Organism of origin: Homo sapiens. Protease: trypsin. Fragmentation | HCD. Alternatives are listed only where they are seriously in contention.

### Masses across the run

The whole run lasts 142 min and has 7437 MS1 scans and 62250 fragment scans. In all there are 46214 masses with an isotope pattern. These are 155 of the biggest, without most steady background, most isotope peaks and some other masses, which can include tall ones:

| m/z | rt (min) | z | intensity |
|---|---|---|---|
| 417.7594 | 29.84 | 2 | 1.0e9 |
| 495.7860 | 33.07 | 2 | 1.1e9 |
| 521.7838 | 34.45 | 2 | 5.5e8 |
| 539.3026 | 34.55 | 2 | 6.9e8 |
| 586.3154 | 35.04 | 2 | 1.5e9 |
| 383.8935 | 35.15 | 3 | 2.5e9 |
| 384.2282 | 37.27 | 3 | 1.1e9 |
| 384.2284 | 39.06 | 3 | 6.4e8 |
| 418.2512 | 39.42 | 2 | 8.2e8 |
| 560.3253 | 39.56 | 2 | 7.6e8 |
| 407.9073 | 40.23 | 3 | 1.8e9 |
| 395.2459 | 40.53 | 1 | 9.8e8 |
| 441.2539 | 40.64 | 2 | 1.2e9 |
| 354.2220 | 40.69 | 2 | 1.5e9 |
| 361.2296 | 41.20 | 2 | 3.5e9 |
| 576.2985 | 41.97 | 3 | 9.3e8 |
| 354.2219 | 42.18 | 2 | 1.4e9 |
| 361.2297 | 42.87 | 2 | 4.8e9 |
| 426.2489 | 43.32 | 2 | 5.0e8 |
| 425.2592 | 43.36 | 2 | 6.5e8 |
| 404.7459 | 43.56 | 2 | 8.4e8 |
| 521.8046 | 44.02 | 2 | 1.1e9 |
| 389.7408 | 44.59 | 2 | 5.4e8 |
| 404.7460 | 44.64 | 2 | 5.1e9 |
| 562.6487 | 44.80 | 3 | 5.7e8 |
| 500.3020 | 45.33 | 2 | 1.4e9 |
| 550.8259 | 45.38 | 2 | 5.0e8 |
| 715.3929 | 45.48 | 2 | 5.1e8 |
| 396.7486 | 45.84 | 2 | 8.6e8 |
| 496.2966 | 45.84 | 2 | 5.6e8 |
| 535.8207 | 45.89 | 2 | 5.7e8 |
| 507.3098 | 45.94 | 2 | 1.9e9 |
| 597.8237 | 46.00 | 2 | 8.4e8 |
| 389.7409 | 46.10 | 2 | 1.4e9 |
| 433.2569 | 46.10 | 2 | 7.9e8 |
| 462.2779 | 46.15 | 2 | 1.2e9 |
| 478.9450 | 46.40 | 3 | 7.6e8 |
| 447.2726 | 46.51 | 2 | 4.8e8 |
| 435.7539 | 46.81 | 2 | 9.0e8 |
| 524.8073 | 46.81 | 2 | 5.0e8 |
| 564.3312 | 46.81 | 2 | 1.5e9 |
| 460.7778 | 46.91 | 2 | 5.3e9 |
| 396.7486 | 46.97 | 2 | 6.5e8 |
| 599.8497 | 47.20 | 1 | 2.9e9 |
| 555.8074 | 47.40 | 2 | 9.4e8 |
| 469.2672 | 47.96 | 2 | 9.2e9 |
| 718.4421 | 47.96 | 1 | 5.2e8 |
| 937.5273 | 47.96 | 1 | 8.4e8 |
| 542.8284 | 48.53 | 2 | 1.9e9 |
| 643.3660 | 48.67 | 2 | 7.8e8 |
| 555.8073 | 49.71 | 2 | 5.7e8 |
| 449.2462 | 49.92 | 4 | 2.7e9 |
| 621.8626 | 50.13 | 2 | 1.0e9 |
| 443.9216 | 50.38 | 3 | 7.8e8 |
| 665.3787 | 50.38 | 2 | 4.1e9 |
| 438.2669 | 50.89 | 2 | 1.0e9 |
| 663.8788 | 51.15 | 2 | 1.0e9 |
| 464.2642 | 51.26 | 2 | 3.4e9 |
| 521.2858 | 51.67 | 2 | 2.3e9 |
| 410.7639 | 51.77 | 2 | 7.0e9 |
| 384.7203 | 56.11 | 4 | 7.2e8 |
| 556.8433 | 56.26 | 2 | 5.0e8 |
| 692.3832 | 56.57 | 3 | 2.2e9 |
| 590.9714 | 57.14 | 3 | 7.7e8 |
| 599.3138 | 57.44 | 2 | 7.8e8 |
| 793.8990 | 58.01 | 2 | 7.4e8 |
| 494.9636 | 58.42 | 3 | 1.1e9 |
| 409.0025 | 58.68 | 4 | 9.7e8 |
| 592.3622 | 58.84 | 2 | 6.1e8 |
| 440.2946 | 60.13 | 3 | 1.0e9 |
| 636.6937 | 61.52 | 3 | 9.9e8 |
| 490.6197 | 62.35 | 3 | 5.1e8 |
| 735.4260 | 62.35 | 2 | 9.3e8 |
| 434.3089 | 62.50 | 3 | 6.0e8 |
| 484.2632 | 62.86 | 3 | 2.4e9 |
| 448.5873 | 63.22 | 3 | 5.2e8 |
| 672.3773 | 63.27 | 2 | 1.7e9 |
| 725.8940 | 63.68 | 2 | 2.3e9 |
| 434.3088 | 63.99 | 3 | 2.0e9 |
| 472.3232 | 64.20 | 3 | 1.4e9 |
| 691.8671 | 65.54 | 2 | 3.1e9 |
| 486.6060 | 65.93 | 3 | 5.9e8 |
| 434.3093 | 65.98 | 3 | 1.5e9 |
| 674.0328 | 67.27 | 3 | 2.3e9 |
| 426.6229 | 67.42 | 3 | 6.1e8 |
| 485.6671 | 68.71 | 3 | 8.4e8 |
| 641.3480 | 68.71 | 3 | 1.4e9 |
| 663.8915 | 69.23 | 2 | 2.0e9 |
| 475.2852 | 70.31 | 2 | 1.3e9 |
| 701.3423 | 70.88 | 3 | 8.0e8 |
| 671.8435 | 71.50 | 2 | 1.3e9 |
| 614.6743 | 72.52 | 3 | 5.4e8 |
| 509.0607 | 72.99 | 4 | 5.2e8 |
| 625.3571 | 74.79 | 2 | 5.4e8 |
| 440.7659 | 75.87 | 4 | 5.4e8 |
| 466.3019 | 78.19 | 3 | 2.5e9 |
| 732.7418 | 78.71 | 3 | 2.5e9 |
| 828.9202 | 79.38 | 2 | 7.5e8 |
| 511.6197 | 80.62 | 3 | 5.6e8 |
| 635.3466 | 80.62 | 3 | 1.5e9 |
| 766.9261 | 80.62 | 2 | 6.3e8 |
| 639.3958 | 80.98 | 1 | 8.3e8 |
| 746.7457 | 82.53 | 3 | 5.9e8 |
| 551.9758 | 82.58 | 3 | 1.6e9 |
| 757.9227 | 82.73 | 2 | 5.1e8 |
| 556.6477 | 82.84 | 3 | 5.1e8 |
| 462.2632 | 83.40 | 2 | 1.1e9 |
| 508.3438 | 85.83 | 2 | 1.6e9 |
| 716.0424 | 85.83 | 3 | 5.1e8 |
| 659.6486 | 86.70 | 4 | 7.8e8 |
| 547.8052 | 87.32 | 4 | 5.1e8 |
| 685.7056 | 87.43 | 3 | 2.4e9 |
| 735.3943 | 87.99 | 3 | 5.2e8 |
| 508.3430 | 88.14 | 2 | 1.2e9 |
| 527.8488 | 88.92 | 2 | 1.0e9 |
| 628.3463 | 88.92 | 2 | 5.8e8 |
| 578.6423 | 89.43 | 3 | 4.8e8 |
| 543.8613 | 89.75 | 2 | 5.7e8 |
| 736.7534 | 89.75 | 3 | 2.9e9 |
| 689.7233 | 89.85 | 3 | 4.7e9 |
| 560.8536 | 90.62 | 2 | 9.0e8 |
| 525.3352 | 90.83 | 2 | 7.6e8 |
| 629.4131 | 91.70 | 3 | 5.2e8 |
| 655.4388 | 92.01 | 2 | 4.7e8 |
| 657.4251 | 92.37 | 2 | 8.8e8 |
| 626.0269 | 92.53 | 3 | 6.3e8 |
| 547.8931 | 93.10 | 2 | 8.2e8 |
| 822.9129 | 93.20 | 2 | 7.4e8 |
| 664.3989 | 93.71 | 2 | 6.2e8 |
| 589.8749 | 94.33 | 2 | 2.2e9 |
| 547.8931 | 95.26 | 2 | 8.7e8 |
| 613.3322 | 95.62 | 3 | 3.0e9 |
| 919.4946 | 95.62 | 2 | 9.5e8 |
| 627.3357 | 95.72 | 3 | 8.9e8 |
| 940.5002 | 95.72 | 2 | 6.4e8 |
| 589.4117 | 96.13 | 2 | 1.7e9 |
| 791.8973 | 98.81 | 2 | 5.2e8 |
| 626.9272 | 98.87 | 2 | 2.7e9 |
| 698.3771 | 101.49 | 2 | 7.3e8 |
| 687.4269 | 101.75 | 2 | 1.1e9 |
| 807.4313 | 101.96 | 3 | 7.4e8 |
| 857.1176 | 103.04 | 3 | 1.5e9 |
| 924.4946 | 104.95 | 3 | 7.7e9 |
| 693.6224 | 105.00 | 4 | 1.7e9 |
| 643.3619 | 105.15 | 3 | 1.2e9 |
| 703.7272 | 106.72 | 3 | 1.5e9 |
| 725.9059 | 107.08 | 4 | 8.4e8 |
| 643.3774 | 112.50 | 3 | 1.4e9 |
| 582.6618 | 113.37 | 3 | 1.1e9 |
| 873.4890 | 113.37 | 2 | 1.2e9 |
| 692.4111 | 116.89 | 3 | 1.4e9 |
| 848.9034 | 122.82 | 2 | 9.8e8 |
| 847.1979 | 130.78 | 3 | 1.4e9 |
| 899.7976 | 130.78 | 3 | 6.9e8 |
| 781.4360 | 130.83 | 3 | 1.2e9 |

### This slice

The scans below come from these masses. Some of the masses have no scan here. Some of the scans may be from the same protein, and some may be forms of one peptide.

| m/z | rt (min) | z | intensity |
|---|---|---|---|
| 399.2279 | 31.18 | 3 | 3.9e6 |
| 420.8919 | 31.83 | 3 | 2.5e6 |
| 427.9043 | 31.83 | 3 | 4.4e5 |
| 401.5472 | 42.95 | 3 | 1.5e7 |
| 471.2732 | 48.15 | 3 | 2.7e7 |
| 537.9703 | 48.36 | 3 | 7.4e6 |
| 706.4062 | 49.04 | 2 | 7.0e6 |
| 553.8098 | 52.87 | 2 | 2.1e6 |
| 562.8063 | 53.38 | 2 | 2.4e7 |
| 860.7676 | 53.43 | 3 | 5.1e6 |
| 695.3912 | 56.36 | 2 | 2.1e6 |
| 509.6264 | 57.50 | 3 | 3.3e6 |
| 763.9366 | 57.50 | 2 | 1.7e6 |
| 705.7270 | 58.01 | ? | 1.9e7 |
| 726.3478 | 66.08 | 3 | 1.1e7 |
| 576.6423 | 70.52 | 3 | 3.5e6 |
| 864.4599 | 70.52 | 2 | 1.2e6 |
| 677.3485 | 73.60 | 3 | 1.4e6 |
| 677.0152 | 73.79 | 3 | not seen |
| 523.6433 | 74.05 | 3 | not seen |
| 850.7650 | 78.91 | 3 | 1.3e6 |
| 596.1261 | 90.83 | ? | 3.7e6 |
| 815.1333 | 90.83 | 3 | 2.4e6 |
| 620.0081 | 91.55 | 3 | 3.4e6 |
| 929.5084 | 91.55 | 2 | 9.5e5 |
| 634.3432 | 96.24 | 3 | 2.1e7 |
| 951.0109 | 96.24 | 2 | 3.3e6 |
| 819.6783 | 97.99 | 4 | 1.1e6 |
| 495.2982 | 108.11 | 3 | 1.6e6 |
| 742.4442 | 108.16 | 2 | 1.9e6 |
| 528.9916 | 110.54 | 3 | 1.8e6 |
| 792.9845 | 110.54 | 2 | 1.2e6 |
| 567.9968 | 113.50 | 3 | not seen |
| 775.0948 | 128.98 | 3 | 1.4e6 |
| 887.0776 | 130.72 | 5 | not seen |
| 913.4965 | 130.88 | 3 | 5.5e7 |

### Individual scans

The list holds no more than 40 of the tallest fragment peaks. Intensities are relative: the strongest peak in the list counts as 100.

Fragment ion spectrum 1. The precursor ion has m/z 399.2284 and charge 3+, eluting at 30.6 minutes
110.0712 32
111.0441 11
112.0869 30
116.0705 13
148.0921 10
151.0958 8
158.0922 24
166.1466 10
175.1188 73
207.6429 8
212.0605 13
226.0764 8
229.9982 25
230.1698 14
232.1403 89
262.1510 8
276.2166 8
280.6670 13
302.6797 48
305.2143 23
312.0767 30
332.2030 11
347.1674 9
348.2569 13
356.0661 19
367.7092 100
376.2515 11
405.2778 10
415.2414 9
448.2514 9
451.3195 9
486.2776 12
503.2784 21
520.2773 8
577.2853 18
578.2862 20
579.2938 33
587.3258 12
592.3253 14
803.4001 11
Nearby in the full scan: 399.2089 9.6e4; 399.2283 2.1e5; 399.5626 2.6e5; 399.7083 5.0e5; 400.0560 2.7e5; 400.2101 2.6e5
Candidates, best first:
- (+304.21)-ATDTATRR [0.65]
Fragment assignments: 175.1188 = y1; 302.6797 = y5++; 376.2515 = b1; 592.3253 = b3; 158.0922 = y1-NH3; 415.2414 = y3-NH3; 486.2776 = y4-NH3; 587.3258 = y5-NH3; 803.4001 = y7-NH3; 348.2569 = a1; 112.0869 = immonium R-NH3; 305.2143 = cleaved tag

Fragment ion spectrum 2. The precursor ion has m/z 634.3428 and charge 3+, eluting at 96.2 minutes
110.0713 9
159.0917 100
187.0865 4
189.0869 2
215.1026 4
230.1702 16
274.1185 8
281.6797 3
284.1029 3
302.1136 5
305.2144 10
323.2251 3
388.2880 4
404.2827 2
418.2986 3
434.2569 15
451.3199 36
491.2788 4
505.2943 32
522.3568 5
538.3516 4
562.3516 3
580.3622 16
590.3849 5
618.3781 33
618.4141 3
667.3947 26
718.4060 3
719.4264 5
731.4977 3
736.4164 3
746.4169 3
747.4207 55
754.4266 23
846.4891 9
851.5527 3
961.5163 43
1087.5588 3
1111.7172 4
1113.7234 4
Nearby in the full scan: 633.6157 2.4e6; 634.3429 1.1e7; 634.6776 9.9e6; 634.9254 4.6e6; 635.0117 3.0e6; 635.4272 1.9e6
Candidates, best first:
- (+304.21)-EALEVDWSSEK(+304.21) [0.99]
Fragment assignments: 451.3199 = y1; 580.3622 = y2; 667.3947 = y3; 754.4266 = y4; 434.2569 = b1; 505.2943 = b2; 618.3781 = b3; 747.4207 = b4; 846.4891 = b5; 961.5163 = b6; 562.3516 = y2-H2O; 281.6797 = y2-H2O++; 736.4164 = y4-H2O; 590.3849 = a3; 719.4264 = a4; 215.1026 = internal VD; 274.1185 = internal WS; 302.1136 = internal DW; 159.0917 = immonium W; 305.2144 = cleaved tag

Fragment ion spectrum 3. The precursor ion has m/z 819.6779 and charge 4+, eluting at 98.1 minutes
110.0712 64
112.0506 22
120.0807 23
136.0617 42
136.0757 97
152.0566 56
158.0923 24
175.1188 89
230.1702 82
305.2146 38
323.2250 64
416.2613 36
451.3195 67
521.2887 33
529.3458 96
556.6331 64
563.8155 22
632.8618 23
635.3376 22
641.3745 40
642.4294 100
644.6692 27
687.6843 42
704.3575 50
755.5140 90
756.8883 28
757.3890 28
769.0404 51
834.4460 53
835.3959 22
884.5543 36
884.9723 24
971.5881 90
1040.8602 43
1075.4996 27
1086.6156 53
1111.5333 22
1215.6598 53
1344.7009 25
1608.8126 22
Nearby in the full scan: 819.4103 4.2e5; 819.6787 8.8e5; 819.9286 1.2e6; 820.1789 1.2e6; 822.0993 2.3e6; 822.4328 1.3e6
Candidates, best first:
- (+304.21)-TDK(+304.21)GRDPSSDTYEEDSELLLQIR [0.99]
Fragment assignments: 175.1188 = y1; 416.2613 = y3; 529.3458 = y4; 642.4294 = y5; 755.5140 = y6; 884.5543 = y7; 971.5881 = y8; 1086.6156 = y9; 1215.6598 = y10; 1344.7009 = y11; 1608.8126 = y13; 521.2887 = b2; 641.3745 = b6++; 834.4460 = b10++; 556.6331 = b10+++; 884.9723 = b11++; 644.6692 = b12+++; 687.6843 = b13+++; 769.0404 = b15+++; 158.0923 = y1-NH3; 632.8618 = b6-NH3++; 136.0757 = immonium Y; 305.2146 = cleaved tag

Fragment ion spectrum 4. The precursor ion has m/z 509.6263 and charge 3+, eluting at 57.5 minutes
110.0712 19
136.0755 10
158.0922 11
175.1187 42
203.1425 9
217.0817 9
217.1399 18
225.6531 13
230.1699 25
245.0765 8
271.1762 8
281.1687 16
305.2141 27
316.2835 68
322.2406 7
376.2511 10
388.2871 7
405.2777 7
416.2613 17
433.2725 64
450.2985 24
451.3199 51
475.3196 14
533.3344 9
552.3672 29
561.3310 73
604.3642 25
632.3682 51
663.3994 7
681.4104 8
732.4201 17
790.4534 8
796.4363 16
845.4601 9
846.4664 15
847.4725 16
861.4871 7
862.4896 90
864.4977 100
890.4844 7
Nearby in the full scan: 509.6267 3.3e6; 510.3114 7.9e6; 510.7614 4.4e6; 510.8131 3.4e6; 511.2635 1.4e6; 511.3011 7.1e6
Candidates, best first:
- (+304.21)-QQAVDETK(+304.21) [0.99]
Fragment assignments: 451.3199 = y1; 552.3672 = y2; 681.4104 = y3; 796.4363 = y4; 433.2725 = b1; 561.3310 = b2; 632.3682 = b3; 846.4664 = b5; 663.3994 = y3-H2O; 405.2777 = a1; 533.3344 = a2; 305.2141 = cleaved tag; 847.4725 = b5 isotope

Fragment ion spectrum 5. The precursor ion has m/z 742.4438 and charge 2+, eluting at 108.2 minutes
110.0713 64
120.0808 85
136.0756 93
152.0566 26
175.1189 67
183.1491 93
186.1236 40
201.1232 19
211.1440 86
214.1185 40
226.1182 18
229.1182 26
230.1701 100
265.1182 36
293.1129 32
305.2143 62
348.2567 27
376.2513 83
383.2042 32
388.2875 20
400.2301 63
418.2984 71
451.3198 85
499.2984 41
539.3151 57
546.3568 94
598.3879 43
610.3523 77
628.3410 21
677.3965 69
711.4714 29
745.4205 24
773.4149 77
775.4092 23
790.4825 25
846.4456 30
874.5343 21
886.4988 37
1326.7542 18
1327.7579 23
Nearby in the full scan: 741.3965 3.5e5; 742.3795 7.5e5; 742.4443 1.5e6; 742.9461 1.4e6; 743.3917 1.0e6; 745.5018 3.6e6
Candidates, best first:
- (+304.21)-AYAYLFK(+304.21) [0.99]
Fragment assignments: 451.3198 = y1; 598.3879 = y2; 711.4714 = y3; 874.5343 = y4; 376.2513 = b1; 539.3151 = b2; 610.3523 = b3; 773.4149 = b4; 886.4988 = b5; 348.2567 = a1; 745.4205 = a4; 120.0808 = immonium F; 136.0756 = immonium Y; 305.2143 = cleaved tag

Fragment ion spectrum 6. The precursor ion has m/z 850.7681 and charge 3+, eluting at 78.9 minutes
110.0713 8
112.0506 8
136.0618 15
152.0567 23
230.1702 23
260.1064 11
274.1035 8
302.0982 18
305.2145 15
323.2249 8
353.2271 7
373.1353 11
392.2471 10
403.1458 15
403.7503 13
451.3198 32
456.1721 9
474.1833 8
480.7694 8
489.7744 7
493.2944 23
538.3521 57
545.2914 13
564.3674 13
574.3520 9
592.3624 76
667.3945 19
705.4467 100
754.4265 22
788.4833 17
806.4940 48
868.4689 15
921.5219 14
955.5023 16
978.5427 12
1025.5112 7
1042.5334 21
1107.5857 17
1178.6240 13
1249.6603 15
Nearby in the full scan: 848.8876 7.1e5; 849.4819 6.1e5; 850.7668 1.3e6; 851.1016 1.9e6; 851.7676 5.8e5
Candidates, best first:
- (+304.21)-STVLTN(+0.98)GEAAMQSSNSESK(+304.21) [0.99]
Fragment assignments: 451.3198 = y1; 538.3521 = y2; 667.3945 = y3; 754.4265 = y4; 868.4689 = y5; 955.5023 = y6; 1042.5334 = y7; 392.2471 = b1; 493.2944 = b2; 592.3624 = b3; 705.4467 = b4; 806.4940 = b5; 921.5219 = b6; 978.5427 = b7; 1107.5857 = b8; 1178.6240 = b9; 1249.6603 = b10; 1025.5112 = y7-NH3; 574.3520 = b3-H2O; 788.4833 = b5-H2O; 564.3674 = a3; 260.1064 = internal MQ; 274.1035 = internal TN(+0.98)G; 302.0982 = internal N(+0.98)GE; 373.1353 = internal N(+0.98)GEA; 403.1458 = internal TN(+0.98)GE; 305.2145 = cleaved tag

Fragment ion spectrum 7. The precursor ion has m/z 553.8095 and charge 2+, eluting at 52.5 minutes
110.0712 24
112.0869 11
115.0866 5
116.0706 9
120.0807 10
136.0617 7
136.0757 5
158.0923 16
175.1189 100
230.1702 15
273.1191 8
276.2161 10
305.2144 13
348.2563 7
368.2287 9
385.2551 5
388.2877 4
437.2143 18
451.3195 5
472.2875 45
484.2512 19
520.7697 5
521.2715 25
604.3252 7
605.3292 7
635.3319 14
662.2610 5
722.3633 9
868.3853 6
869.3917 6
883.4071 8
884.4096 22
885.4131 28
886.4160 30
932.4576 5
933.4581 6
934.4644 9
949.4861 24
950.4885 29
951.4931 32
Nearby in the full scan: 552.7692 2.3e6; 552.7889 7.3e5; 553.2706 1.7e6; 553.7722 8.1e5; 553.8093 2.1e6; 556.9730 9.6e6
Candidates, best first:
- (+304.21)-DSQSPLR [0.50]
- (+304.21)-NESSPIR [0.05]
Fragment assignments under the best match: 175.1189 = y1; 385.2551 = y3; 472.2875 = y4; 635.3319 = b3; 722.3633 = b4; 158.0923 = y1-NH3; 368.2287 = y3-NH3; 112.0869 = immonium R-NH3; 305.2144 = cleaved tag

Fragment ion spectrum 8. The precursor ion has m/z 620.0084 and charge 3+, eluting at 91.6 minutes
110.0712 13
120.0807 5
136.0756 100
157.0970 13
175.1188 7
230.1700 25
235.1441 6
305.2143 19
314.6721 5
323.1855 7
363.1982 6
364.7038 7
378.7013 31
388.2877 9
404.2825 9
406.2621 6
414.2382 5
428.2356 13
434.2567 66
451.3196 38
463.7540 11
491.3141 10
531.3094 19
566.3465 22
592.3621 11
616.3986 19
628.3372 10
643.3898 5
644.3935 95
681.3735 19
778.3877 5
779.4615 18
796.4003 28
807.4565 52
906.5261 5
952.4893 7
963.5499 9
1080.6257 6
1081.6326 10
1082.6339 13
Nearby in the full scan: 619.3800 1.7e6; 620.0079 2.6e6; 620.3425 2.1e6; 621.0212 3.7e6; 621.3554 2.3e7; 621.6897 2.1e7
Candidates, best first:
- (+304.21)-EPLYVGVDDDK(+304.21) [0.99]
Fragment assignments: 451.3196 = y1; 566.3465 = y2; 681.3735 = y3; 796.4003 = y4; 952.4893 = y6; 434.2567 = b1; 531.3094 = b2; 644.3935 = b3; 807.4565 = b4; 906.5261 = b5; 963.5499 = b6; 778.3877 = y4-H2O; 406.2621 = a1; 616.3986 = a3; 779.4615 = a4; 157.0970 = internal VG; 136.0756 = immonium Y; 305.2143 = cleaved tag

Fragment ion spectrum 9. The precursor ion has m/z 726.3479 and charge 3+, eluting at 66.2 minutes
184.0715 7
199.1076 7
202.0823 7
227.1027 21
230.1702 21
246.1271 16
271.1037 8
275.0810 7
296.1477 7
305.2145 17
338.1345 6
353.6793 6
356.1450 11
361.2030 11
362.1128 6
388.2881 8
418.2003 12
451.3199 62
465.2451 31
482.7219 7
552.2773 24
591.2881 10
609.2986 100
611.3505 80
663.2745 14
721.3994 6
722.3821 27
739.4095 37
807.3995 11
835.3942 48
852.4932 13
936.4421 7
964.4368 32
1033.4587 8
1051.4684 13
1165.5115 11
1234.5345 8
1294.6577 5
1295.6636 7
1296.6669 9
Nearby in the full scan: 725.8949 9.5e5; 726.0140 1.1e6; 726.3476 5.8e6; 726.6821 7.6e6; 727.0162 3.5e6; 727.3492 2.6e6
Candidates, best first:
- (+304.21)-C(+57.02)SGPEESNC(+57.02)LQC(+57.02)K(+304.21) [0.99]
Fragment assignments: 451.3199 = y1; 611.3505 = y2; 739.4095 = y3; 852.4932 = y4; 465.2451 = b1; 552.2773 = b2; 609.2986 = b3; 835.3942 = b5; 964.4368 = b6; 1051.4684 = b7; 1165.5115 = b8; 721.3994 = y3-H2O; 722.3821 = y3-NH3; 591.2881 = b3-H2O; 1033.4587 = b7-H2O; 807.3995 = a5; 936.4421 = a6; 184.0715 = internal SN-H2O; 199.1076 = internal PE-CO; 202.0823 = internal SN; 227.1027 = internal PE; 275.0810 = internal NC(+57.02); 338.1345 = internal PEE-H2O; 356.1450 = internal PEE; 362.1128 = internal SNC(+57.02); 305.2145 = cleaved tag

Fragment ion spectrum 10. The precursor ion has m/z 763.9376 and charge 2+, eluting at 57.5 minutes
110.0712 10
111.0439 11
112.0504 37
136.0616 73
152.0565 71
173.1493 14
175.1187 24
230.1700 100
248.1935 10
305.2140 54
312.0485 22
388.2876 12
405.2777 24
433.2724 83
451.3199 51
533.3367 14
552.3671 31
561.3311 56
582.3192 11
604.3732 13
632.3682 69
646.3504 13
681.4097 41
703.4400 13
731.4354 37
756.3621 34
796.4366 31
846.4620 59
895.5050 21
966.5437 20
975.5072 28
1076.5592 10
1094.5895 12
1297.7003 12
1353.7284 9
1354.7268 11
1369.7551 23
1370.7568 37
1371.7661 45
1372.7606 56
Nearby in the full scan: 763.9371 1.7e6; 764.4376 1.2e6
The same neutral mass as scan 4, in a different charge state and at about the same time. Recurring here: scan 4's b1, b2, b3, b5, y1, y2, y3 and y4.
Candidates, best first:
- (+304.21)-QQAVDETK(+304.21) [0.99]
Fragment assignments: 451.3199 = y1; 552.3671 = y2; 681.4097 = y3; 796.4366 = y4; 895.5050 = y5; 966.5437 = y6; 433.2724 = b1; 561.3311 = b2; 632.3682 = b3; 731.4354 = b4; 846.4620 = b5; 975.5072 = b6; 1076.5592 = b7; 405.2777 = a1; 533.3367 = a2; 604.3732 = a3; 703.4400 = a4; 305.2140 = cleaved tag

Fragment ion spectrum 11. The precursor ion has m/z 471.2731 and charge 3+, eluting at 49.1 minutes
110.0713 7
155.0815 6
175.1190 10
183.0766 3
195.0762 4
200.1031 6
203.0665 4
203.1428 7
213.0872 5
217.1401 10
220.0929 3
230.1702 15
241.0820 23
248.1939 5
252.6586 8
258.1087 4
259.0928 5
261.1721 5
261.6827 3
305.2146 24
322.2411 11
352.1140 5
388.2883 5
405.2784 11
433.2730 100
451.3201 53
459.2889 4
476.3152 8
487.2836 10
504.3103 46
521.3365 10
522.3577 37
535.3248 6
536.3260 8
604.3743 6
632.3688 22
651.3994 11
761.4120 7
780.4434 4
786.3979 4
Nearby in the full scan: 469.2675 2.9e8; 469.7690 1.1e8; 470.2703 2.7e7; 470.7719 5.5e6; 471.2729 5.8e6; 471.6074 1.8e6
Candidates, best first:
- (+304.21)-QAQEEAK(+304.21) [0.99]
Fragment assignments: 451.3201 = y1; 522.3577 = y2; 261.6827 = y2++; 651.3994 = y3; 780.4434 = y4; 433.2730 = b1; 504.3103 = b2; 632.3688 = b3; 761.4120 = b4; 487.2836 = b2-NH3; 405.2784 = a1; 476.3152 = a2; 604.3743 = a3; 200.1031 = internal AQ; 241.0820 = internal EE-H2O; 258.1087 = internal QE; 259.0928 = internal EE; 305.2146 = cleaved tag

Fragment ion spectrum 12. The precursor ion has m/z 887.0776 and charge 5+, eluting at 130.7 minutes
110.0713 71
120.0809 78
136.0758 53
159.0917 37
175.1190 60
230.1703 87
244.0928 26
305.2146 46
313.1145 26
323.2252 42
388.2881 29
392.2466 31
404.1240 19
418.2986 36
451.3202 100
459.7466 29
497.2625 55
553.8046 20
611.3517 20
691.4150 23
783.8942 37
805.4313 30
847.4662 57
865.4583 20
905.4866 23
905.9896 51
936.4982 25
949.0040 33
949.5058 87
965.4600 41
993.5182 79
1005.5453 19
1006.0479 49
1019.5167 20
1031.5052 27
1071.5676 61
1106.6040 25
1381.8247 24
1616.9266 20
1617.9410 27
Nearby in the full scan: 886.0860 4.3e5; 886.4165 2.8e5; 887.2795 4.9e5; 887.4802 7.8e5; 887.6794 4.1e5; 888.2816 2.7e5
Candidates, best first: no reliable match

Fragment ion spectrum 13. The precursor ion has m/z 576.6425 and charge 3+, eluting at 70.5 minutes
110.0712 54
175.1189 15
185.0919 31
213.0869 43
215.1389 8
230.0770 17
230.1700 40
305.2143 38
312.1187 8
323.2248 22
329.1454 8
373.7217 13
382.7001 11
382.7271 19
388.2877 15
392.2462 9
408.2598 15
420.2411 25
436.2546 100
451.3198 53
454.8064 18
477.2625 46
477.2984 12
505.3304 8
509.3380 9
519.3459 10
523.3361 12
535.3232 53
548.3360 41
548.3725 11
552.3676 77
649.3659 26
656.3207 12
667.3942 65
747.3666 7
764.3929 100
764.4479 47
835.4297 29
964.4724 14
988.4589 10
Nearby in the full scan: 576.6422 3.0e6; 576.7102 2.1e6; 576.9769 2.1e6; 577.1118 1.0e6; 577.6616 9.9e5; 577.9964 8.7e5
Candidates, best first:
- (+304.21)-MVNDAEPDTK(+304.21) [0.99]
Fragment assignments: 451.3198 = y1; 552.3676 = y2; 667.3942 = y3; 764.4479 = y4; 382.7271 = y4++; 436.2546 = b1; 535.3232 = b2; 649.3659 = b3; 764.3929 = b4; 835.4297 = b5; 964.4724 = b6; 373.7217 = y4-H2O++; 747.3666 = b4-NH3; 408.2598 = a1; 185.0919 = internal PD-CO; 213.0869 = internal PD; 230.0770 = internal ND; 329.1454 = internal VND; 305.2143 = cleaved tag

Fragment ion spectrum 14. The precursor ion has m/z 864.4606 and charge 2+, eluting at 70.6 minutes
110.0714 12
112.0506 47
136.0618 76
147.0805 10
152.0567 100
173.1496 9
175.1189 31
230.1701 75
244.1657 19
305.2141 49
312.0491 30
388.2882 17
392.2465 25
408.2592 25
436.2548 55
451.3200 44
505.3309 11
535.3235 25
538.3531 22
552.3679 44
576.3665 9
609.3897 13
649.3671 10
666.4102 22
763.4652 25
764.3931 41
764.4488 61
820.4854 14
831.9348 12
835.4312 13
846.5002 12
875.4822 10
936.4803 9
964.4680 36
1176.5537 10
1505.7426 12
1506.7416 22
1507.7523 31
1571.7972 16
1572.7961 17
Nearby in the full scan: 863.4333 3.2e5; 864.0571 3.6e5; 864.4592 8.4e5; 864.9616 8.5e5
Same neutral mass as scan 13, in a different charge state and at about the same time. The peaks in common include scan 13's b2, b3, b4, b5, b6, y1, y2 and y4.
Candidates, best first:
- (+304.21)-MVNDAEPDTK(+304.21) [0.99]
Fragment assignments: 451.3200 = y1; 552.3679 = y2; 764.4488 = y4; 436.2548 = b1; 535.3235 = b2; 649.3671 = b3; 764.3931 = b4; 835.4312 = b5; 964.4680 = b6; 1176.5537 = b8; 875.4822 = y5-H2O; 408.2592 = a1; 936.4803 = a6; 305.2141 = cleaved tag

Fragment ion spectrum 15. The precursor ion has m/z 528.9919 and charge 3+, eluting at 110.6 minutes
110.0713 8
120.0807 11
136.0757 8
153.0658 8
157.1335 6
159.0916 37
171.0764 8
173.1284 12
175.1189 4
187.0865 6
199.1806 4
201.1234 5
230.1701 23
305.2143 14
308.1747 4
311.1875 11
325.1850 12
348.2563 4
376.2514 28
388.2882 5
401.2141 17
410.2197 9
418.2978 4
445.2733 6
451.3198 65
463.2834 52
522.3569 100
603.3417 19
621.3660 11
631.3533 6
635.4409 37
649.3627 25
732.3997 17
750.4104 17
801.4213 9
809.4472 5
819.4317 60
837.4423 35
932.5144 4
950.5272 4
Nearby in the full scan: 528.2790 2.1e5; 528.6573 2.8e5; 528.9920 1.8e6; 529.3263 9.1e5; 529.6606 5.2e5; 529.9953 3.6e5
Candidates, best first:
- (+304.21)-ASWTSILAK(+304.21) [0.99]
Fragment assignments: 451.3198 = y1; 522.3569 = y2; 635.4409 = y3; 376.2514 = b1; 463.2834 = b2; 649.3627 = b3; 750.4104 = b4; 837.4423 = b5; 950.5272 = b6; 445.2733 = b2-H2O; 631.3533 = b3-H2O; 732.3997 = b4-H2O; 819.4317 = b5-H2O; 932.5144 = b6-H2O; 348.2563 = a1; 621.3660 = a3; 809.4472 = a5; 173.1284 = internal SI-CO; 201.1234 = internal SI; 159.0916 = immonium W; 305.2143 = cleaved tag

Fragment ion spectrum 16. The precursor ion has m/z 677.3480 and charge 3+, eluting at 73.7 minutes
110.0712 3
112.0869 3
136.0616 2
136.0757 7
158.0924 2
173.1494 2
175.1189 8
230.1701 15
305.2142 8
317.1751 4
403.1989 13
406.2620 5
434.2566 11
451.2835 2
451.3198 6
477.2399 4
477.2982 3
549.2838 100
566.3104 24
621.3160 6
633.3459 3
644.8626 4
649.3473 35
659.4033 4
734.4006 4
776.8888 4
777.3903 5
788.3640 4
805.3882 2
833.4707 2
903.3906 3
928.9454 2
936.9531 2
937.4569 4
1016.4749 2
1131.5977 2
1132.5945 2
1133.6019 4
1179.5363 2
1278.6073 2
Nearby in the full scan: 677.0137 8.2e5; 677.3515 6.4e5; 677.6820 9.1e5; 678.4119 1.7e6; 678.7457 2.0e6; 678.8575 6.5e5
Candidates, best first:
- (+304.21)-GDGSIVYLDGDRTNSR with an M+1 precursor [0.90]
Fragment assignments: 175.1189 = y1; 477.2399 = y4; 633.3459 = y5; 317.1751 = y5++; 805.3882 = y7; 403.1989 = y7++; 621.3160 = b4; 734.4006 = b5; 833.4707 = b6; 158.0924 = y1-NH3; 788.3640 = y7-NH3; 903.3906 = y8-NH3; 1016.4749 = y9-NH3; 1179.5363 = y10-NH3; 1278.6073 = y11-NH3; 112.0869 = immonium R-NH3; 136.0757 = immonium Y; 305.2142 = cleaved tag

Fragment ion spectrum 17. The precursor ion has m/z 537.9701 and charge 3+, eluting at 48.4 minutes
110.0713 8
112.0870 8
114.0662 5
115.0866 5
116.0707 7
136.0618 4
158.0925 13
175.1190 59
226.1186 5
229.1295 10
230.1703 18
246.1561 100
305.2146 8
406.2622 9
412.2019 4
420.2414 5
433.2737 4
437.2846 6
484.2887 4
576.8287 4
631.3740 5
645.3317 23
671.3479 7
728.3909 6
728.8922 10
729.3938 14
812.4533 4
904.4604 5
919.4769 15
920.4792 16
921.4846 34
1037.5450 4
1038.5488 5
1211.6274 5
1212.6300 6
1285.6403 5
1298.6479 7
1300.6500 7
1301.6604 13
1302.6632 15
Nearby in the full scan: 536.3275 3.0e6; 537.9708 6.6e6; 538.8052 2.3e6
Candidates, best first:
- (+304.21)-DK(+304.21)DGQVDAR [0.99]
Fragment assignments: 175.1190 = y1; 246.1561 = y2; 645.3317 = y6; 420.2414 = b1; 484.2887 = b3++; 576.8287 = b5++; 158.0925 = y1-NH3; 229.1295 = y2-NH3; 112.0870 = immonium R-NH3; 305.2146 = cleaved tag

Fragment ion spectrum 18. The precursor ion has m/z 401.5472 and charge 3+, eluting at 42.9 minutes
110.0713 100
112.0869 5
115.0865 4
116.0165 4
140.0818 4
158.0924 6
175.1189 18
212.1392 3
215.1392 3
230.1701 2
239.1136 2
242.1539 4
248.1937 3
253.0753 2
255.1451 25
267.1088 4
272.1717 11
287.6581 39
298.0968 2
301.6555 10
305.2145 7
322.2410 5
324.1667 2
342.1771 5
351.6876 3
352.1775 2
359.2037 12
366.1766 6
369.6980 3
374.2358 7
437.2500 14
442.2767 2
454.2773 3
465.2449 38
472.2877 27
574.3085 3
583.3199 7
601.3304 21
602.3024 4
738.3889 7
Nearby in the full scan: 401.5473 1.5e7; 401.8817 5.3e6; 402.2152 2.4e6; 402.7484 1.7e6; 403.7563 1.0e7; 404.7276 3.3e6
Candidates, best first:
- (+304.21)-C(+57.02)HELSPR [0.99]
Fragment assignments: 175.1189 = y1; 272.1717 = y2; 359.2037 = y3; 472.2877 = y4; 601.3304 = y5; 738.3889 = y6; 369.6980 = y6++; 465.2449 = b1; 602.3024 = b2; 301.6555 = b2++; 366.1766 = b3++; 158.0924 = y1-NH3; 255.1451 = y2-NH3; 342.1771 = y3-NH3; 454.2773 = y4-H2O; 583.3199 = y5-H2O; 437.2500 = a1; 574.3085 = a2; 239.1136 = internal HE-CO; 267.1088 = internal HE; 110.0713 = immonium H; 112.0869 = immonium R-NH3; 305.2145 = cleaved tag

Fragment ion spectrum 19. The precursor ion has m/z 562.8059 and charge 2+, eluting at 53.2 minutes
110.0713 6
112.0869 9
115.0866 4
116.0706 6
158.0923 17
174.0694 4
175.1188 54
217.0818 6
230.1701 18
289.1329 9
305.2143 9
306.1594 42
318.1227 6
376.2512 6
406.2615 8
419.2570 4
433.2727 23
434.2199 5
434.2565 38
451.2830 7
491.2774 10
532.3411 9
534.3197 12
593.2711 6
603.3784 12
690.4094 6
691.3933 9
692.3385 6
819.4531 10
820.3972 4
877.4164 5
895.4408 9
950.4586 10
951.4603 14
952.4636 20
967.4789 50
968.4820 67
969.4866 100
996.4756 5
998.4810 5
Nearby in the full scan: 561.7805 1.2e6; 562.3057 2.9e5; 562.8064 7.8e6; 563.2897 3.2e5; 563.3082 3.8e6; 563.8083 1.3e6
Candidates, best first:
- (+304.21)-QVASEMR [0.99]
Fragment assignments: 175.1188 = y1; 306.1594 = y2; 593.2711 = y5; 692.3385 = y6; 433.2727 = b1; 532.3411 = b2; 603.3784 = b3; 690.4094 = b4; 819.4531 = b5; 158.0923 = y1-NH3; 289.1329 = y2-NH3; 112.0869 = immonium R-NH3; 305.2143 = cleaved tag

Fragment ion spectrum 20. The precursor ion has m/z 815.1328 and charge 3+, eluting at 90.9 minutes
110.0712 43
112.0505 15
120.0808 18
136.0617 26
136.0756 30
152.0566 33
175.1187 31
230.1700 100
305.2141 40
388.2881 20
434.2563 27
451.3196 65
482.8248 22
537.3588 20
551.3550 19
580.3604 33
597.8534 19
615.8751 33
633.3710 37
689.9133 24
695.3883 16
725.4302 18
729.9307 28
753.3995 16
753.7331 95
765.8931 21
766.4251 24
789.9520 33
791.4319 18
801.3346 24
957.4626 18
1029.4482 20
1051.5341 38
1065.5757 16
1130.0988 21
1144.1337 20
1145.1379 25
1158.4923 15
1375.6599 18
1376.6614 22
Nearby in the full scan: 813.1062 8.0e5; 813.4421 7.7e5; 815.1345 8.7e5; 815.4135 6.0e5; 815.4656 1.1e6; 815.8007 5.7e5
Candidates, best first:
- (+304.21)-EAGK(+304.21)EAALAEVADEK(+304.21) [0.99]
Fragment assignments: 451.3196 = y1; 580.3604 = y2; 695.3883 = y3; 766.4251 = y4; 1065.5757 = y7; 434.2563 = b1; 597.8534 = b6++; 633.3710 = b7++; 689.9133 = b8++; 725.4302 = b9++; 789.9520 = b10++; 305.2141 = cleaved tag

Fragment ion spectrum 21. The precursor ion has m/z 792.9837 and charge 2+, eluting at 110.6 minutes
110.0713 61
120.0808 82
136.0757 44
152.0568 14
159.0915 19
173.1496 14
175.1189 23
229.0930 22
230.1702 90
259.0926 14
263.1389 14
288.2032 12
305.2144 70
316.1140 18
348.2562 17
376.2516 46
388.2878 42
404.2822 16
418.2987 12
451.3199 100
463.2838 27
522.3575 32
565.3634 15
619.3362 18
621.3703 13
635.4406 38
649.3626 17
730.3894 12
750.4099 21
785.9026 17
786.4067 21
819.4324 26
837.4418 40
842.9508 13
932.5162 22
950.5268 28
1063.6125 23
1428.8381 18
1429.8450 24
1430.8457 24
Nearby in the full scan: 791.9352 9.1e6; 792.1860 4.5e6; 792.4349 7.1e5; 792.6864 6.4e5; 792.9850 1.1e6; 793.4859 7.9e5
Same neutral mass as scan 15, at another charge and at about the same time. Recurring here: scan 15's b2, b3, b4, b5, b6, y1, y2 and y3.
Candidates, best first:
- (+304.21)-ASWTSILAK(+304.21) [0.99]
Fragment assignments: 451.3199 = y1; 522.3575 = y2; 635.4406 = y3; 376.2516 = b1; 463.2838 = b2; 649.3626 = b3; 750.4099 = b4; 837.4418 = b5; 950.5268 = b6; 1063.6125 = b7; 819.4324 = b5-H2O; 932.5162 = b6-H2O; 348.2562 = a1; 621.3703 = a3; 159.0915 = immonium W; 305.2144 = cleaved tag

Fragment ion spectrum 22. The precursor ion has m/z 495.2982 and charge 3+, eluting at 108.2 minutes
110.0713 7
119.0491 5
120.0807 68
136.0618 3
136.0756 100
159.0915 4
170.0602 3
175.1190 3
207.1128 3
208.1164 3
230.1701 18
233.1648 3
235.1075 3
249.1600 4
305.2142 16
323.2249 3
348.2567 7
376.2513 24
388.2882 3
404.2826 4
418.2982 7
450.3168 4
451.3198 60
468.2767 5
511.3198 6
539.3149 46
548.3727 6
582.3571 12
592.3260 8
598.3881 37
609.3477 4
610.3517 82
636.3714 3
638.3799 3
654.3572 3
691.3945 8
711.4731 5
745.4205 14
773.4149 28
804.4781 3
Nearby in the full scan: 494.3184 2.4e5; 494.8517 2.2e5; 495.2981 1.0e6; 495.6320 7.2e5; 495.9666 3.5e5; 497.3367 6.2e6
Same neutral mass as scan 5, at another charge and at about the same time. The peaks in common include scan 5's b1, b2, b3, b4, y1, y2 and y3.
Candidates, best first:
- (+304.21)-AYAYLFK(+304.21) [0.99]
Fragment assignments: 451.3198 = y1; 598.3881 = y2; 711.4731 = y3; 376.2513 = b1; 539.3149 = b2; 610.3517 = b3; 773.4149 = b4; 348.2567 = a1; 511.3198 = a2; 582.3571 = a3; 745.4205 = a4; 207.1128 = internal YA-CO; 235.1075 = internal YA; 120.0807 = immonium F; 136.0756 = immonium Y; 305.2142 = cleaved tag

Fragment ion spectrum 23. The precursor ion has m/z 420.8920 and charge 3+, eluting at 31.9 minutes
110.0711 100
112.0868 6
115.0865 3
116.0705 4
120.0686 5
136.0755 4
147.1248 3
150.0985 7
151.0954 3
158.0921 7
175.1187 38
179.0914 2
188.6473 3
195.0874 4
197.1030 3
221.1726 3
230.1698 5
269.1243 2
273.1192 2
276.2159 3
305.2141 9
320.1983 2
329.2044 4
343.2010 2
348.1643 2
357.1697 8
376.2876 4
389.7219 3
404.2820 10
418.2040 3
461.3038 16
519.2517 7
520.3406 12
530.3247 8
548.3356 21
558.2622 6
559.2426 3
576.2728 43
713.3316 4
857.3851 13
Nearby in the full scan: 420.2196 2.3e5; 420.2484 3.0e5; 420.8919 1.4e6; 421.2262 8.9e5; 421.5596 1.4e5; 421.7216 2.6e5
Candidates, best first:
- (+304.21)-VGSHGTQDR [0.99]
Fragment assignments: 175.1187 = y1; 418.2040 = y3; 519.2517 = y4; 576.2728 = y5; 713.3316 = y6; 357.1697 = y6++; 857.3851 = y8; 404.2820 = b1; 461.3038 = b2; 548.3356 = b3; 343.2010 = b4++; 158.0921 = y1-NH3; 273.1192 = y2-NH3; 558.2622 = y5-H2O; 559.2426 = y5-NH3; 348.1643 = y6-H2O++; 530.3247 = b3-H2O; 376.2876 = a1; 520.3406 = a3; 195.0874 = internal HG; 110.0711 = immonium H; 112.0868 = immonium R-NH3; 305.2141 = cleaved tag

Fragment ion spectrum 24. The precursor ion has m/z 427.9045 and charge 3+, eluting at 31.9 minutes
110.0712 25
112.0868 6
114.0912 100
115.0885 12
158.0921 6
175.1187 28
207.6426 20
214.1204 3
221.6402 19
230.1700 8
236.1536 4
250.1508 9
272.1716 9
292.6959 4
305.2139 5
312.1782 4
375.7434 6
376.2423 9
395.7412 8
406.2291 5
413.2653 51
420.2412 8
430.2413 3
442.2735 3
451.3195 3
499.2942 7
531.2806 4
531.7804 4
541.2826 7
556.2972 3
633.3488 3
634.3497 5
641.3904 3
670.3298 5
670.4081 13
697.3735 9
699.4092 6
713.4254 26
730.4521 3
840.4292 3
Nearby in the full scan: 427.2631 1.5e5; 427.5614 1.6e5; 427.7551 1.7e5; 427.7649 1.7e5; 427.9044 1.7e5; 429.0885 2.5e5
Candidates, best first:
- (+304.21)-HGLETQHR [0.99]
Fragment assignments: 175.1187 = y1; 312.1782 = y2; 541.2826 = y4; 670.3298 = y5; 840.4292 = y7; 442.2735 = b1; 221.6402 = b1++; 499.2942 = b2; 250.1508 = b2++; 158.0921 = y1-NH3; 110.0712 = immonium H; 112.0868 = immonium R-NH3; 305.2139 = cleaved tag

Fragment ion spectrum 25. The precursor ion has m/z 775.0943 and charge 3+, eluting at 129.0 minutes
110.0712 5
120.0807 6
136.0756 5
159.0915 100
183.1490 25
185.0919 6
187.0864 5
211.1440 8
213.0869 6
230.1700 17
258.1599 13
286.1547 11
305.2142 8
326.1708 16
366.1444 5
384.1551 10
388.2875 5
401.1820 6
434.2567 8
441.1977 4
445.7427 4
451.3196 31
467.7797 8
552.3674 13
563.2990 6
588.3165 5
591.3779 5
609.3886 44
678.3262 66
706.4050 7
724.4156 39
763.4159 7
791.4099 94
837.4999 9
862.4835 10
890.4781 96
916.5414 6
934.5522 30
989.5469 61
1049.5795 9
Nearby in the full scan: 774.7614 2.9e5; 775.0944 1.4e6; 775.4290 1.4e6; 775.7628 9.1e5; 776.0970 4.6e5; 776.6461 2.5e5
Candidates, best first:
- (+304.21)-EEDLVVWVDPLDGTK(+304.21) [0.99]
Fragment assignments: 451.3196 = y1; 552.3674 = y2; 609.3886 = y3; 724.4156 = y4; 837.4999 = y5; 934.5522 = y6; 467.7797 = y6++; 1049.5795 = y7; 434.2567 = b1; 563.2990 = b2; 678.3262 = b3; 791.4099 = b4; 890.4781 = b5; 989.5469 = b6; 591.3779 = y3-H2O; 706.4050 = y4-H2O; 916.5414 = y6-H2O; 763.4159 = a4; 862.4835 = a5; 183.1490 = internal PL-CO; 185.0919 = internal DP-CO; 211.1440 = internal PL; 213.0869 = internal DP; 258.1599 = internal VW-CO; 286.1547 = internal VW; 326.1708 = internal DPL; 401.1820 = internal WVD; 441.1977 = internal DPLD; 159.0915 = immonium W; 305.2142 = cleaved tag

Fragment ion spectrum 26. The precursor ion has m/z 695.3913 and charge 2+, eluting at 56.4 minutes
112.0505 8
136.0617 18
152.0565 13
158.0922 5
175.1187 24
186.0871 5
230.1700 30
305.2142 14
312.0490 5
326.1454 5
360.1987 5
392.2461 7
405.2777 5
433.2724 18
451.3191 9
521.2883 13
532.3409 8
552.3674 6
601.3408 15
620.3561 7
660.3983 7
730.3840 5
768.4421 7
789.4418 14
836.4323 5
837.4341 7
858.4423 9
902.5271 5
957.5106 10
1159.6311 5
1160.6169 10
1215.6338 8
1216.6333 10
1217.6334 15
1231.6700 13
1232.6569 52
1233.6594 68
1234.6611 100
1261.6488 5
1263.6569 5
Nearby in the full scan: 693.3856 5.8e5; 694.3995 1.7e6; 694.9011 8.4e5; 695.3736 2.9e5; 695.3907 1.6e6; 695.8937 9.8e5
Candidates, best first:
- (+304.21)-QVQELQGQR [0.99]
Fragment assignments: 175.1187 = y1; 360.1987 = y3; 601.3408 = y5; 730.3840 = y6; 858.4423 = y7; 957.5106 = y8; 433.2724 = b1; 532.3409 = b2; 660.3983 = b3; 789.4418 = b4; 902.5271 = b5; 158.0922 = y1-NH3; 405.2777 = a1; 305.2142 = cleaved tag

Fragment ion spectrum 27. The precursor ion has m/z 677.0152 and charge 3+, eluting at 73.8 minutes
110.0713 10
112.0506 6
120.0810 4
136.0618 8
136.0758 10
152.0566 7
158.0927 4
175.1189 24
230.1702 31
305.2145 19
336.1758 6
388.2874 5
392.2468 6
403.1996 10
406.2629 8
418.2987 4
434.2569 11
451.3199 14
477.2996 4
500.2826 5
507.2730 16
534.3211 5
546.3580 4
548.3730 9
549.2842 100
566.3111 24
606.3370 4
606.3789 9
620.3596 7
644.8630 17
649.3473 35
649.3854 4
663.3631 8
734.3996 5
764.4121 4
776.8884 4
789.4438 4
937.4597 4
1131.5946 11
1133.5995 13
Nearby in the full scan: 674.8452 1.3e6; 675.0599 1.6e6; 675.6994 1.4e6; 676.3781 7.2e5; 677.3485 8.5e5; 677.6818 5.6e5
Candidates, best first:
- (+304.21)-GDGSIVYLDGDRTNSR [0.90]
Fragment assignments: 175.1189 = y1; 403.1996 = y7++; 734.3996 = b5; 776.8884 = b12++; 158.0927 = y1-NH3; 136.0758 = immonium Y; 305.2145 = cleaved tag

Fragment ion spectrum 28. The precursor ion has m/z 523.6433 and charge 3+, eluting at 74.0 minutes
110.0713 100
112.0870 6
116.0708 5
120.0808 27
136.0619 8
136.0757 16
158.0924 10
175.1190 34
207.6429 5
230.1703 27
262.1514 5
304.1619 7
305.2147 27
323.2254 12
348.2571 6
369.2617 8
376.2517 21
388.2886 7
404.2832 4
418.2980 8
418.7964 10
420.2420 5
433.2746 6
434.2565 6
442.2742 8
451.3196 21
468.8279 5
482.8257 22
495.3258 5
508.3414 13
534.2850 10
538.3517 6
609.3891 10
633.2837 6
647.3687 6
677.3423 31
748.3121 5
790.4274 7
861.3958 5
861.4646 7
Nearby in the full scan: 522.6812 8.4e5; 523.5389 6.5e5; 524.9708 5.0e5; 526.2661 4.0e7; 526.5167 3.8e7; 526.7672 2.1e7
Candidates, best first:
- (+304.21)-QEDIAVTGK(+304.21) [0.99]
Fragment assignments: 451.3196 = y1; 508.3414 = y2; 609.3891 = y3; 433.2746 = b1; 677.3423 = b3; 790.4274 = b4; 861.4646 = b5; 305.2147 = cleaved tag

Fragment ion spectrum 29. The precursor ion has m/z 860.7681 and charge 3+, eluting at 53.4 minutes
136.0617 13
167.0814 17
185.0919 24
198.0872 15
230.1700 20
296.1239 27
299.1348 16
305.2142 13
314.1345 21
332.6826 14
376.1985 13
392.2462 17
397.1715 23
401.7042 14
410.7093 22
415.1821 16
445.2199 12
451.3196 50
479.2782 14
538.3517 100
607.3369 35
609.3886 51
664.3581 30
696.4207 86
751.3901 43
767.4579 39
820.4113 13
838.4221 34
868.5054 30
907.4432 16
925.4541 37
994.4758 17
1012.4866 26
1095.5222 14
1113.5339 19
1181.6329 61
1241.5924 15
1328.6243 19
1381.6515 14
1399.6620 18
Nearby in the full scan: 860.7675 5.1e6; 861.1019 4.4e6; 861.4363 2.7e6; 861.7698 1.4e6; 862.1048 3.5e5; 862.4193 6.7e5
Candidates, best first:
- (+304.21)-SSQGSSSSTQSAPSETASASK(+304.21) [0.99]
Fragment assignments: 451.3196 = y1; 538.3517 = y2; 609.3886 = y3; 696.4207 = y4; 767.4579 = y5; 868.5054 = y6; 1181.6329 = y9; 392.2462 = b1; 479.2782 = b2; 607.3369 = b3; 664.3581 = b4; 751.3901 = b5; 838.4221 = b6; 925.4541 = b7; 1012.4866 = b8; 1113.5339 = b9; 1241.5924 = b10; 1328.6243 = b11; 1399.6620 = b12; 820.4113 = b6-H2O; 907.4432 = b7-H2O; 994.4758 = b8-H2O; 1095.5222 = b9-H2O; 1381.6515 = b12-H2O; 167.0814 = internal PS-H2O; 185.0919 = internal PS; 296.1239 = internal PSE-H2O; 314.1345 = internal PSE; 415.1821 = internal PSET; 305.2142 = cleaved tag

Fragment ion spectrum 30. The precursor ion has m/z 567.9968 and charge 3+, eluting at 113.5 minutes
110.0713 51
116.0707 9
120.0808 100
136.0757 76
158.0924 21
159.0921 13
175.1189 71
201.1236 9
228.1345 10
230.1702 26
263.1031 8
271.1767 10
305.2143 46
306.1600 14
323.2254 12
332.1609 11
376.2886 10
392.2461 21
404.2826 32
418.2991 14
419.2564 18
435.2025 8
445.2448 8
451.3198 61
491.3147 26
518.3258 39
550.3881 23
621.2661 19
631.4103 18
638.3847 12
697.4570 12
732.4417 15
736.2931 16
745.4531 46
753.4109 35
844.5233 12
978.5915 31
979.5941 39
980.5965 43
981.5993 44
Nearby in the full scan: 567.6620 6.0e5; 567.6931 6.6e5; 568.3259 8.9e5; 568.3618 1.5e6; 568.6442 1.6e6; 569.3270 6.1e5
Candidates, best first: unassigned

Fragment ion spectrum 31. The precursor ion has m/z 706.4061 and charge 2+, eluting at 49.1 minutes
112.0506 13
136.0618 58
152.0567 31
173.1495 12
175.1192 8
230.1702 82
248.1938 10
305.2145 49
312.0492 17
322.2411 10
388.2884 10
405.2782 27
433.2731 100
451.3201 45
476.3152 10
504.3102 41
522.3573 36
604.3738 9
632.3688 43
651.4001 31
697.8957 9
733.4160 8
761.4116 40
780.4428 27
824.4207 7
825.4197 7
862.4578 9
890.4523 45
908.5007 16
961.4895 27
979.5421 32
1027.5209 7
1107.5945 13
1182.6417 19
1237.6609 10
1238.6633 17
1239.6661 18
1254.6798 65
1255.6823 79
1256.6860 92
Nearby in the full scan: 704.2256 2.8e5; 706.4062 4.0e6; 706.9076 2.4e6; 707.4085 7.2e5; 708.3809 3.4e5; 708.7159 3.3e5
Same neutral mass as scan 11, in a different charge state and at about the same time. Recurring here: that scan's b1, b2, b3, b4, y1, y2, y3 and y4.
Candidates, best first:
- (+304.21)-QAQEEAK(+304.21) [0.99]
Fragment assignments: 451.3201 = y1; 522.3573 = y2; 651.4001 = y3; 780.4428 = y4; 908.5007 = y5; 979.5421 = y6; 433.2731 = b1; 504.3102 = b2; 632.3688 = b3; 761.4116 = b4; 890.4523 = b5; 961.4895 = b6; 405.2782 = a1; 476.3152 = a2; 604.3738 = a3; 733.4160 = a4; 862.4578 = a5; 697.8957 = precursor-NH3++; 305.2145 = cleaved tag

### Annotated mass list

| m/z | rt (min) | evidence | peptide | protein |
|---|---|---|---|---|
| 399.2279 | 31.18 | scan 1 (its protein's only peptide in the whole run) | (+304.21)-ATDTATRR (uncertain) | KNSTRN, if the peptide is right (rests on one peptide) |
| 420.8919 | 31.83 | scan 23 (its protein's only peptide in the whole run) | (+304.21)-VGSHGTQDR | WNT11 (rests on one peptide) |
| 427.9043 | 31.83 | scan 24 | (+304.21)-HGLETQHR | HOOK2 |
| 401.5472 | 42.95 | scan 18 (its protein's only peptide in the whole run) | (+304.21)-C(+57.02)HELSPR | TES (rests on one peptide) |
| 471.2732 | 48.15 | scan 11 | (+304.21)-QAQEEAK(+304.21) | DAPK3 |
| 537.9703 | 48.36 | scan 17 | (+304.21)-DK(+304.21)DGQVDAR | ZMYND8 |
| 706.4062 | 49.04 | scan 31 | (+304.21)-QAQEEAK(+304.21) | DAPK3 |
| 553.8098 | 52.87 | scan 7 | (+304.21)-DSQSPLR (uncertain) | - |
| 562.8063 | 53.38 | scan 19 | (+304.21)-QVASEMR | DAPK3 |
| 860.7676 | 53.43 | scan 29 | (+304.21)-SSQGSSSSTQSAPSETASASK(+304.21) | ZMYND8 |
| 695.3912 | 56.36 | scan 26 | (+304.21)-QVQELQGQR | HOOK2 |
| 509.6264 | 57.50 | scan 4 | (+304.21)-QQAVDETK(+304.21) | ZMYND8 |
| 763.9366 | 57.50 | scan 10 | (+304.21)-QQAVDETK(+304.21) | ZMYND8 |
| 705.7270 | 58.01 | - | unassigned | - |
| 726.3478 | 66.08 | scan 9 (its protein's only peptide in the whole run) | (+304.21)-C(+57.02)SGPEESNC(+57.02)LQC(+57.02)K(+304.21) | CRELD1 (rests on one peptide) |
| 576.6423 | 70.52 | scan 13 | (+304.21)-MVNDAEPDTK(+304.21) | DDX18 |
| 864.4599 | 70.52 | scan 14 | (+304.21)-MVNDAEPDTK(+304.21) | DDX18 |
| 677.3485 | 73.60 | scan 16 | (+304.21)-GDGSIVYLDGDRTNSR with an M+1 precursor | VCPIP1 |
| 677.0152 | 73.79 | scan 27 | (+304.21)-GDGSIVYLDGDRTNSR | VCPIP1 |
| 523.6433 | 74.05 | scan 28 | (+304.21)-QEDIAVTGK(+304.21) | VCPIP1 |
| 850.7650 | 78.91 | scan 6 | (+304.21)-STVLTN(+0.98)GEAAMQSSNSESK(+304.21) | DDX18 |
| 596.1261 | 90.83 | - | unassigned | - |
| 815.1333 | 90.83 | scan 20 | (+304.21)-EAGK(+304.21)EAALAEVADEK(+304.21) | NCAPH |
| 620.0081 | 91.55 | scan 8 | (+304.21)-EPLYVGVDDDK(+304.21) | DDX18 |
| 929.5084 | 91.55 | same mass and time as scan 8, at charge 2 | (+304.21)-EPLYVGVDDDK(+304.21) | DDX18 |
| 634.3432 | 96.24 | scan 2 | (+304.21)-EALEVDWSSEK(+304.21) | SAE1 |
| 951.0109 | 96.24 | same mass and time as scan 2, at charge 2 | (+304.21)-EALEVDWSSEK(+304.21) | SAE1 |
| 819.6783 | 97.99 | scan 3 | (+304.21)-TDK(+304.21)GRDPSSDTYEEDSELLLQIR | SAE1 |
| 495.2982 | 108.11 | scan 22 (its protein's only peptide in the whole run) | (+304.21)-AYAYLFK(+304.21) | RAB2A (rests on one peptide) |
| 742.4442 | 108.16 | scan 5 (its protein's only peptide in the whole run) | (+304.21)-AYAYLFK(+304.21) | RAB2A (rests on one peptide) |
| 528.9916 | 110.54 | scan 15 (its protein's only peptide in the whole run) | (+304.21)-ASWTSILAK(+304.21) | TBC1D13 (rests on one peptide) |
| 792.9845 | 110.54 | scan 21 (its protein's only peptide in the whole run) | (+304.21)-ASWTSILAK(+304.21) | TBC1D13 (rests on one peptide) |
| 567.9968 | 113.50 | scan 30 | unassigned | - |
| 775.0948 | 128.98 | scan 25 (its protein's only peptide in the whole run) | (+304.21)-EEDLVVWVDPLDGTK(+304.21) | BPNT1 (rests on one peptide) |
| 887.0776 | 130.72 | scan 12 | unassigned | - |
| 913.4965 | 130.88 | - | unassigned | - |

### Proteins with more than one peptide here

- Scans 2 and 3: 2 peptides of SUMO-activating enzyme subunit 1 (SAE1, Q9UBE0). These scans cover residues 218-228 and 251-273 of its 346 residues.
- Scans 4, 10, 17 and 29: 3 peptides of MYND-type zinc finger-containing chromatin reader ZMYND8 (ZMYND8, Q9ULU4). These scans cover residues 298-306, 1016-1023 and 1085-1105 of its 1186 residues.
- Scans 6, 8, 13 and 14: 3 peptides of ATP-dependent RNA helicase DDX18 (DDX18, Q9NVP1). These scans cover residues 90-108, 117-126 and 382-392 of its 670 residues.
- Scans 11, 19 and 31: 2 peptides of Death-associated protein kinase 3 (DAPK3, O43293). These scans cover residues 394-400 and 426-432 of its 454 residues.
- Scans 16, 27 and 28: 2 peptides of Deubiquitinating protein VCPIP1 (VCPIP1, Q96JH7). These scans cover residues 551-566 and 871-879 of its 1222 residues.
- Scans 24 and 26: 2 peptides of Protein Hook homolog 2 (HOOK2, Q96ED9). These scans cover residues 368-376 and 497-504 of its 719 residues.